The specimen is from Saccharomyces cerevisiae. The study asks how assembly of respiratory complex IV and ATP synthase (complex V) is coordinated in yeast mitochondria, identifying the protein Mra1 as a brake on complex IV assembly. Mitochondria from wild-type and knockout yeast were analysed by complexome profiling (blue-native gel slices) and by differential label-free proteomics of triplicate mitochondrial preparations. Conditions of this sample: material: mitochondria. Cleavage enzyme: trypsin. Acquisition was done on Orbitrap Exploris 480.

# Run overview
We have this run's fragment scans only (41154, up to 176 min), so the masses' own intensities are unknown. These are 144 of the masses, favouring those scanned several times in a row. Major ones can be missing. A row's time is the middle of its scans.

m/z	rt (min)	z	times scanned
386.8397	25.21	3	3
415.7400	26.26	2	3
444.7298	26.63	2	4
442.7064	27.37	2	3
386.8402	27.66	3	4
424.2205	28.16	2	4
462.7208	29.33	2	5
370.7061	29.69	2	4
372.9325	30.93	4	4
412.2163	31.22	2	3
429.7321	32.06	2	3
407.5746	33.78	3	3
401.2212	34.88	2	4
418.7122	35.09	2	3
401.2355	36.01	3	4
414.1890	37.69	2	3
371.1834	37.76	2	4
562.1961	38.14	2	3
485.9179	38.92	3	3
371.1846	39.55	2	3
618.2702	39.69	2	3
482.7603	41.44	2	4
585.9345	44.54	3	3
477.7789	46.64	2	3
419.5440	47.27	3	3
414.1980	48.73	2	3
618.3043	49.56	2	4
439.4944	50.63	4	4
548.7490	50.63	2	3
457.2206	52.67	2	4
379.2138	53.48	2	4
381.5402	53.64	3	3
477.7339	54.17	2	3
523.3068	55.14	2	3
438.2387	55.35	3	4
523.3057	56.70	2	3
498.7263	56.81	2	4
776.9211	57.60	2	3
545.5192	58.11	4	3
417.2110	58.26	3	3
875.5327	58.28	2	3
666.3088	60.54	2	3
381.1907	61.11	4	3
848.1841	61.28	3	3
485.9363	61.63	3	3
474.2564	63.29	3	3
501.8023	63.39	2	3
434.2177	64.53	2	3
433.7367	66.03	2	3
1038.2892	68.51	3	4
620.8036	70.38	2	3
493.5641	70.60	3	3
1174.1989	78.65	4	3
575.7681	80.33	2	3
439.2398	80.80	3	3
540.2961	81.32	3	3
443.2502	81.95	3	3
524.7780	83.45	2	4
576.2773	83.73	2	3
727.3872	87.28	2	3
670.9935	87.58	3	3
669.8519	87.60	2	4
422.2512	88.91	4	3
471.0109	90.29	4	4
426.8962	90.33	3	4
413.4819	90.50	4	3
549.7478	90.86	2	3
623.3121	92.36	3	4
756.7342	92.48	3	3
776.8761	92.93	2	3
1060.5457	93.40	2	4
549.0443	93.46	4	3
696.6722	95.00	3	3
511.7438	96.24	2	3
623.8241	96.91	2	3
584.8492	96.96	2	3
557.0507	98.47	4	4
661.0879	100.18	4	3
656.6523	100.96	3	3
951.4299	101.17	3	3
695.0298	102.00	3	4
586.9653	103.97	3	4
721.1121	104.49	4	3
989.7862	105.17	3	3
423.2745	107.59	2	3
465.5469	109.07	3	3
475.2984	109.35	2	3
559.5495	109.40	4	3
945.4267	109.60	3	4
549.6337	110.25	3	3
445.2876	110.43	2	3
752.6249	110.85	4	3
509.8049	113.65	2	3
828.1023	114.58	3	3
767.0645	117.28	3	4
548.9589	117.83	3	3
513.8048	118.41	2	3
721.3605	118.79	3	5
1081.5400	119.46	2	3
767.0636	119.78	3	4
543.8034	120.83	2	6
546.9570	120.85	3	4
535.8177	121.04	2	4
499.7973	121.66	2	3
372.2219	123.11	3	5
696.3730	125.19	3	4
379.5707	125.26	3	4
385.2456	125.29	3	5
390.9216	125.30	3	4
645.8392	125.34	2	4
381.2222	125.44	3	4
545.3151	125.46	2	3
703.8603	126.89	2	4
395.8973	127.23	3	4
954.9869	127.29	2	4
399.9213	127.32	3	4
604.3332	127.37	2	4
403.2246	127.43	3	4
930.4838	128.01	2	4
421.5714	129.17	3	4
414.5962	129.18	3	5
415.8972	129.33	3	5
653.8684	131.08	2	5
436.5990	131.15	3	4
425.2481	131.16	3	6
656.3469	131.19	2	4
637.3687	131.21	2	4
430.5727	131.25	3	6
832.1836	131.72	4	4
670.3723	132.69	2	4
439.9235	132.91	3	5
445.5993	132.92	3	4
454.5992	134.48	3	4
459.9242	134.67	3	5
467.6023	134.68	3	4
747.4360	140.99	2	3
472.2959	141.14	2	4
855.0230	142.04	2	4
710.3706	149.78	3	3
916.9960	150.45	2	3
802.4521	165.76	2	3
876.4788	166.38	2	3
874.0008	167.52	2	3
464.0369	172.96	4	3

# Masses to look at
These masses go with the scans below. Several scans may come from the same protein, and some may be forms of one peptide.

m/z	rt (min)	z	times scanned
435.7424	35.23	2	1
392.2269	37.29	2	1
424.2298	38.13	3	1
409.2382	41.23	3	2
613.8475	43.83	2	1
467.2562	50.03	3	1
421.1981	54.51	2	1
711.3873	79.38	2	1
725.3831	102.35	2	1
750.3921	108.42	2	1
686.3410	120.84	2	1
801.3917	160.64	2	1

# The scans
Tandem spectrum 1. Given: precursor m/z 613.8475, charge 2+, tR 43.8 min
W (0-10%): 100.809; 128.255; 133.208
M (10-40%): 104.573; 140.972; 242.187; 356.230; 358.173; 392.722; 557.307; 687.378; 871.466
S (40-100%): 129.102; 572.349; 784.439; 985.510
First choice: LKNSPN[+0.9840]GVIQR (near certain)
Assignments: {"242.19": "b2+", "356.23": "b3+", "392.72": "y7++", "557.31": "y10++", "572.35": "y5+", "687.38": "y6+", "784.44": "y7+", "871.47": "y8+", "985.51": "y9+"}

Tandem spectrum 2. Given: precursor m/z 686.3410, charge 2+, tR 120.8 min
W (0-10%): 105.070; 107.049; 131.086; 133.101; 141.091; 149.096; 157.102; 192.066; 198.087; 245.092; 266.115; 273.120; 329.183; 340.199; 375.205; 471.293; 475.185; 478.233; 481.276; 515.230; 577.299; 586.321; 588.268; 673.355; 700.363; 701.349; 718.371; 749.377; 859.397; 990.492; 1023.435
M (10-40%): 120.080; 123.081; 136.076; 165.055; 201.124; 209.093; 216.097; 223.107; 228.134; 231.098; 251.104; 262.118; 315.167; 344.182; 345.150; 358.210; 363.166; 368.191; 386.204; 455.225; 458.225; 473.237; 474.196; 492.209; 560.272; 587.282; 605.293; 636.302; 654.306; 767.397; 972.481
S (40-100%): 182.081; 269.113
First choice: FNTEIIGTGGLSY (near certain)
Assignments: {"120.08": "imm(F)", "136.08": "imm(Y)", "182.08": "y1+", "198.09": "internal NT-H2O", "201.12": "internal LS", "216.10": "internal NT", "228.13": "internal GGL", "231.10": "internal TE", "245.09": "b2-NH3+", "251.10": "y2-H2O+", "262.12": "b2+", "269.11": "y2+", "273.12": "internal GTGG", "315.17": "internal GGLS", "329.18": "internal IGTG", "344.18": "internal TEI", "363.17": "b3+", "458.23": "internal NTEI", "474.20": "b4-H2O+", "475.19": "b4-NH3+", "478.23": "y5-H2O+", "492.21": "b4+", "577.30": "a5+", "587.28": "b5-H2O+", "588.27": "b5-NH3+", "605.29": "b5+", "636.30": "y7-H2O+", "654.31": "y7+", "700.36": "b6-H2O+", "701.35": "b6-NH3+", "718.37": "b6+", "749.38": "y8-H2O+", "767.40": "y8+", "972.48": "b10-H2O+", "990.49": "b10+"}

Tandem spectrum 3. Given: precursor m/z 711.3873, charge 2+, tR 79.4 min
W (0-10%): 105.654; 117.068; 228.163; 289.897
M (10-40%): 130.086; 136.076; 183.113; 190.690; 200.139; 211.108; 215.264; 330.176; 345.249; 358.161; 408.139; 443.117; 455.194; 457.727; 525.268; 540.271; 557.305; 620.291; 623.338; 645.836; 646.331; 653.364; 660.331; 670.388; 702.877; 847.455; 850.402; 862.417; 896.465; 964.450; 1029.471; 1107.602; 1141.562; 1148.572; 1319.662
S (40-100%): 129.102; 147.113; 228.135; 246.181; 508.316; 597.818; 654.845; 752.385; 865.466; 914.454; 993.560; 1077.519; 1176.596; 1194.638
First choice: LNSNKLEDYVVK (near certain)
Assignments: {"129.10": "y1-H2O+", "130.09": "y1-NH3+", "136.08": "imm(Y)", "147.11": "y1+", "200.14": "a2+", "211.11": "b2-NH3+", "228.14": "b2+", "246.18": "y2+", "330.18": "internal SNK", "345.25": "y3+", "358.16": "internal LED", "408.14": "internal EDY", "457.73": "b8++", "508.32": "y4+", "540.27": "b5-NH3+", "557.31": "b5+", "597.82": "y10++", "623.34": "y5+", "645.84": "y11-H2O++", "646.33": "y11-NH3++", "653.36": "b6-NH3+", "654.85": "y11++", "670.39": "b6+", "702.88": "prec-NH3++", "752.39": "y6+", "847.46": "y7-H2O+", "865.47": "y7+", "914.45": "b8+", "993.56": "y8+", "1077.52": "b9+", "1107.60": "y9+", "1176.60": "b10+", "1194.64": "y10+"}

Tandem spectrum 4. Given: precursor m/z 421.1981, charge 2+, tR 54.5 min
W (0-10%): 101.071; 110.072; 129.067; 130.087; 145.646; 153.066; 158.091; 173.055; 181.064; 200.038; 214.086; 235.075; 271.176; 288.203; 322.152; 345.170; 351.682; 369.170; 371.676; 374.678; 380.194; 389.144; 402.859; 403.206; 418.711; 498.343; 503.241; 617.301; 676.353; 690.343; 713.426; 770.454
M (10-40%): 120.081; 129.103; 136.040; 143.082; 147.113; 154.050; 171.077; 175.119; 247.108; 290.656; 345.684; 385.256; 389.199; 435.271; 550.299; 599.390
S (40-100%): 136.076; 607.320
First choice: SM[+15.9949]GDFIR (near certain)
Assignments: {"120.08": "imm(F)", "158.09": "y1-NH3+", "171.08": "b2-CH4SO+", "175.12": "y1+", "235.08": "b2+", "271.18": "y2-NH3+", "288.20": "y2+", "369.17": "y6-NH3++", "389.20": "prec-CH4SO++", "435.27": "y3+", "550.30": "y4+", "607.32": "y5+"}

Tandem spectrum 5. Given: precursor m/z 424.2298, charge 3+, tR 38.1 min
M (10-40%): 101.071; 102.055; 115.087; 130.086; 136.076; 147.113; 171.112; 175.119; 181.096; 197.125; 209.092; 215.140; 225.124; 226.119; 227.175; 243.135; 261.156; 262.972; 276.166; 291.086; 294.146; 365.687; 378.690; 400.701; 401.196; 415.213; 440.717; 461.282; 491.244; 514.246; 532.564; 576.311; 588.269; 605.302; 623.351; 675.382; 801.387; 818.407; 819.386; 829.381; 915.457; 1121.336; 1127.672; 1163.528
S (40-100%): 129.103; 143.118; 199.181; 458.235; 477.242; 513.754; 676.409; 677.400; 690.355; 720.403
First choice: LLEPQNDK[+57.0215]TR (likely)
Assignments: {"101.07": "imm(Q)", "102.06": "imm(E)", "175.12": "y1+", "199.18": "a2+", "227.18": "b2+", "276.17": "y2+", "400.70": "y6-H2O++", "401.20": "y6-NH3++", "458.24": "y7++", "461.28": "y3+", "513.75": "y8-H2O++", "514.25": "y8-NH3++", "576.31": "y4+", "690.36": "y5+", "801.39": "y6-NH3+", "818.41": "y6+", "915.46": "y7+"}

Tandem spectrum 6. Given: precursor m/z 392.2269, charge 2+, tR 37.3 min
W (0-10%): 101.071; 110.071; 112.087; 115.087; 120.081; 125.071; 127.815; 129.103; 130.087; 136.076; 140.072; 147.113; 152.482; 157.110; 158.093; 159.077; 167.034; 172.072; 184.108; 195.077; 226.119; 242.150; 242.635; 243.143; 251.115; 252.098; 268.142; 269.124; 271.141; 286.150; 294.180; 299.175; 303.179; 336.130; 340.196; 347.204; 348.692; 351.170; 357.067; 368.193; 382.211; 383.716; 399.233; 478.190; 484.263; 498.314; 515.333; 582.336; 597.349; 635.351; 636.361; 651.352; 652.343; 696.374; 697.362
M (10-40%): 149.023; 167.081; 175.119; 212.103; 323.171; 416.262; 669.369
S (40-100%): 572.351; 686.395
First choice: PNGVIQR (near certain)
Assignments: {"101.07": "imm(Q)", "112.09": "imm(R-NH3)", "157.11": "y1-H2O+", "158.09": "y1-NH3+", "172.07": "internal NG", "175.12": "y1+", "184.11": "a2+", "195.08": "b2-NH3+", "212.10": "b2+", "242.15": "internal IQ", "251.12": "b3-H2O+", "252.10": "b3-NH3+", "269.12": "b3+", "271.14": "internal NGV", "286.15": "y2-NH3+", "303.18": "y2+", "340.20": "a4+", "351.17": "b4-NH3+", "368.19": "b4+", "383.72": "prec-NH3++", "399.23": "y3-NH3+", "416.26": "y3+", "515.33": "y4+", "572.35": "y5+", "669.37": "y6-NH3+", "686.40": "y6+"}

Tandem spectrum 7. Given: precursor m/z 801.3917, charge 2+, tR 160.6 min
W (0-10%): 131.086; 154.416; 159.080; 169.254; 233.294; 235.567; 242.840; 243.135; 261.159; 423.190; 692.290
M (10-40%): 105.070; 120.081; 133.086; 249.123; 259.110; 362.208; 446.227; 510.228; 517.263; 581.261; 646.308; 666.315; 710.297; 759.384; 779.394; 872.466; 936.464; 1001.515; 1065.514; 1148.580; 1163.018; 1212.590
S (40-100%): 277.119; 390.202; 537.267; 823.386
First choice: [+27.9949]-TFLFEILEASM[+15.9949]EK (very likely)
Assignments: {"120.08": "imm(F)", "243.14": "internal EI", "249.12": "a2+", "259.11": "b2-H2O+", "261.16": "internal FL", "277.12": "b2+", "362.21": "a3+", "390.20": "b3+", "423.19": "y3+", "446.23": "y4-CH4SO+", "510.23": "y4+", "517.26": "y5-CH4SO+", "537.27": "b4+", "581.26": "y5+", "646.31": "y6-CH4SO+", "666.32": "b5+", "692.29": "y6-H2O+", "710.30": "y6+", "759.38": "y7-CH4SO+", "779.39": "b6+", "823.39": "y7+", "872.47": "y8-CH4SO+", "936.46": "y8+", "1001.52": "y9-CH4SO+", "1065.51": "y9+", "1148.58": "y10-CH4SO+", "1212.59": "y10+"}

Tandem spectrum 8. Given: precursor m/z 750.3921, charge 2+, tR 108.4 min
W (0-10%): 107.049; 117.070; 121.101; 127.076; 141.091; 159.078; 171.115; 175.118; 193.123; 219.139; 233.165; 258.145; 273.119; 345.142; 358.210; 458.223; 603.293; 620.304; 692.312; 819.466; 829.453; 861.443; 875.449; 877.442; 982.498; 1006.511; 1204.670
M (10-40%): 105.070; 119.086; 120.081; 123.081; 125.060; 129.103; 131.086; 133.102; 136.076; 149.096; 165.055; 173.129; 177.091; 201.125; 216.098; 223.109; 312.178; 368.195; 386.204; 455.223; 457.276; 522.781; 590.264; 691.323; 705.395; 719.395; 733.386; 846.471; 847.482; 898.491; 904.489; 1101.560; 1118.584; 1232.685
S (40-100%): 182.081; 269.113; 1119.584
Relative to scan 2, the neutral mass is about 128.10 Da heavier. Recurring here: that scan's y1+ and y2+. Shifted by that mass: scan 2's b4+ to 620.30 (b5+ here), b5+ to 733.39 (b6+ here), b6+ to 846.47 (b7+ here), b10+ to 1118.58 (b11+ here).
First choice: KFNTEIIGTGGLSY (very likely)
Assignments: {"120.08": "imm(F)", "136.08": "imm(Y)", "182.08": "y1+", "216.10": "internal GTG", "258.15": "internal GLS", "269.11": "y2+", "273.12": "internal GTGG", "345.14": "internal NTE", "458.22": "internal NTEI", "620.30": "b5+", "705.40": "a6+", "733.39": "b6+", "829.45": "b7-NH3+", "846.47": "b7+", "1101.56": "b11-NH3+", "1118.58": "b11+"}

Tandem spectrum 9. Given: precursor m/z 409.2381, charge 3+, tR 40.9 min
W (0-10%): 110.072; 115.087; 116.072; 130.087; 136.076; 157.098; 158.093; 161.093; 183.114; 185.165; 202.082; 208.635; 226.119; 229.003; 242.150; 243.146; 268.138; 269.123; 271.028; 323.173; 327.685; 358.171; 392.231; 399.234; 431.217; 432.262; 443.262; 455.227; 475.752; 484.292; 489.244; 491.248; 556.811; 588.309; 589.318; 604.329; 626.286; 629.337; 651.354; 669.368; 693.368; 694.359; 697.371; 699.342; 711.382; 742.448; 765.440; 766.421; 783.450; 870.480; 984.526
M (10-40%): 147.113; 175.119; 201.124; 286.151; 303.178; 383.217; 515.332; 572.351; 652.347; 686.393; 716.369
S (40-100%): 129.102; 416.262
Against scan 1, the neutral mass is about 0.99 Da lighter. Recurring here: scan 1's y5+. Shifted by that mass, divided by the ion's charge: that scan's y6+ to 686.39, y7+ to 783.45, y7++ to 392.23, y8+ to 870.48, y9+ to 984.53.
First choice: LKNSPNGVIQR (near certain)
Assignments: {"129.10": "internal GV-CO", "157.10": "internal GV", "158.09": "y1-NH3+", "175.12": "y1+", "202.08": "internal NS", "208.64": "y3++", "242.15": "internal IQ", "243.15": "internal KN", "269.12": "internal PNG", "286.15": "y2-NH3+", "303.18": "y2+", "327.69": "b6++", "392.23": "y7++", "399.23": "y3-NH3+", "416.26": "y3+", "443.26": "b4+", "515.33": "y4+", "556.81": "y10++", "572.35": "y5+", "669.37": "y6-NH3+", "686.39": "y6+", "693.37": "b7-H2O+", "694.36": "b7-NH3+", "711.38": "b7+", "766.42": "y7-NH3+", "783.45": "y7+", "870.48": "y8+", "984.53": "y9+"}

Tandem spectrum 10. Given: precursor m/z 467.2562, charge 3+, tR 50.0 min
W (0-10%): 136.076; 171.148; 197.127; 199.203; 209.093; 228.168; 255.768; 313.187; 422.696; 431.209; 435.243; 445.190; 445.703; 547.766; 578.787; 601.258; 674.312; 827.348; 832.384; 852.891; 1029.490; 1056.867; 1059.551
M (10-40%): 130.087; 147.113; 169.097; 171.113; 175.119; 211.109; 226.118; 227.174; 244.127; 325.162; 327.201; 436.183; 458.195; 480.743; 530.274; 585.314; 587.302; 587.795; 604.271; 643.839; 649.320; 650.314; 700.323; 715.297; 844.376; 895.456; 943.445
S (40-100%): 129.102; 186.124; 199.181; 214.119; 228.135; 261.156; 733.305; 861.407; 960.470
First choice: ILNVVKENNDNK (near certain)
Assignments: {"129.10": "y1-H2O+", "130.09": "y1-NH3+", "147.11": "y1+", "186.12": "internal NV-CO", "199.18": "a2+", "214.12": "internal NV", "227.17": "b2+", "228.14": "internal LN", "244.13": "y2-NH3+", "261.16": "y2+", "313.19": "internal NVV", "327.20": "internal LNV", "422.70": "y7-NH3++", "431.21": "y7++", "480.74": "y8++", "530.27": "y9++", "578.79": "y10-NH3++", "587.30": "y10++", "604.27": "y5+", "643.84": "y11++", "715.30": "y6-H2O+", "733.31": "y6+", "844.38": "y7-NH3+", "861.41": "y7+", "943.45": "y8-NH3+", "960.47": "y8+", "1059.55": "y9+"}

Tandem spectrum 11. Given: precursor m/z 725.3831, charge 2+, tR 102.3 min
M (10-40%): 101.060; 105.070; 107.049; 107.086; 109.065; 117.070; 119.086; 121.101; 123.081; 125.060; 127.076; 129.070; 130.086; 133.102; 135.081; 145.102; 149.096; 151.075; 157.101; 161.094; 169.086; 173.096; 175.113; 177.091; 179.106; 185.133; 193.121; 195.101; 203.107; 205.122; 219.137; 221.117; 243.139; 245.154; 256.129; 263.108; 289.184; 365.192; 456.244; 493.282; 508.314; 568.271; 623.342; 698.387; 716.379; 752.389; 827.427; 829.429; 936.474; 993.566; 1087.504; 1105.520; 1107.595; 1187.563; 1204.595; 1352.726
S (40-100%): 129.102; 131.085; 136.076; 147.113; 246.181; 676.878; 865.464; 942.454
Compared with scan 3, the neutral mass is about 27.99 Da heavier. The peaks in common include scan 3's y1+, y2+, y4+, y5+, y6+, y7+, y8+ and y9+. Shifted by that mass: that scan's b2+ to 256.13, b6+ to 698.39, b8+ to 942.45, b9+ to 1105.52, b10+ to 1204.60.
First choice: [+27.9949]-LNSNKLEDYVVK (very likely)
Assignments: {"129.10": "y1-H2O+", "130.09": "y1-NH3+", "136.08": "imm(Y)", "147.11": "y1+", "246.18": "y2+", "256.13": "b2+", "508.31": "y4+", "568.27": "b5-NH3+", "623.34": "y5+", "698.39": "b6+", "716.38": "prec-H2O++", "752.39": "y6+", "827.43": "b7+", "865.46": "y7+", "942.45": "b8+", "993.57": "y8+", "1087.50": "b9-H2O+", "1105.52": "b9+", "1107.60": "y9+", "1187.56": "b10-NH3+", "1204.60": "b10+"}

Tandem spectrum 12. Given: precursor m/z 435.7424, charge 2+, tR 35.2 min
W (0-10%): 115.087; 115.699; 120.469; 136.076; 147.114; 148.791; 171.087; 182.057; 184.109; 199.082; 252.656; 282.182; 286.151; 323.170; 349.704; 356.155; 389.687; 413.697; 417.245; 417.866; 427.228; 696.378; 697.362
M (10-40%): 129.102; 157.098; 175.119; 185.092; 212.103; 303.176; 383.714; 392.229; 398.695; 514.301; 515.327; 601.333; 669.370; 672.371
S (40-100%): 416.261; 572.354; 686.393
Against scan 6, this peptide measures about 87.03 Da heavier. Shared peaks include that scan's y1+, y2+, y3+, y4+, y5+ and y6+. Shifted by that mass: scan 6's b3+ to 356.16 (b4+ here).
First choice: SPNGVIQR (near certain)
Assignments: {"157.10": "a2+", "175.12": "y1+", "184.11": "internal PN-CO", "185.09": "b2+", "212.10": "internal PN", "286.15": "y2-NH3+", "303.18": "y2+", "356.16": "b4+", "383.71": "y7-NH3++", "392.23": "y7++", "416.26": "y3+", "427.23": "prec-NH3++", "515.33": "y4+", "572.35": "y5+", "669.37": "y6-NH3+", "686.39": "y6+", "696.38": "b7+"}

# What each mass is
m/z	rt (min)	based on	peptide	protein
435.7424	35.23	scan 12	SPNGVIQR	MRP51
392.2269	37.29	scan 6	PNGVIQR	MRP51
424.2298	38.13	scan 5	LLEPQNDK[+57.0215]TR (uncertain)	MRP51, if the peptide is right
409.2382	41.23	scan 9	LKNSPNGVIQR	MRP51
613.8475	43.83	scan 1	LKNSPN[+0.9840]GVIQR	MRP51
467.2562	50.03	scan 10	ILNVVKENNDNK	MRP51
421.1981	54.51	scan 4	SM[+15.9949]GDFIR	MRP51
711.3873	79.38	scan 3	LNSNKLEDYVVK	MRP51
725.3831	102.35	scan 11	[+27.9949]-LNSNKLEDYVVK	MRP51
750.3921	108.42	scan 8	KFNTEIIGTGGLSY	MRP51
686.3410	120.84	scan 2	FNTEIIGTGGLSY	MRP51
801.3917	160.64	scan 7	[+27.9949]-TFLFEILEASM[+15.9949]EK	MRP51

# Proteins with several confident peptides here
- Scans 1, 2, 3, 4, 6, 7, 8, 9, 10, 11 and 12: 9 peptides of Small ribosomal subunit protein bS1m (MRP51, Q02950). These scans cover residues 171-182, 195-208, 214-224, 231-242, 266-272 and 275-287 of its 344 residues. Scan 5 may belong here too.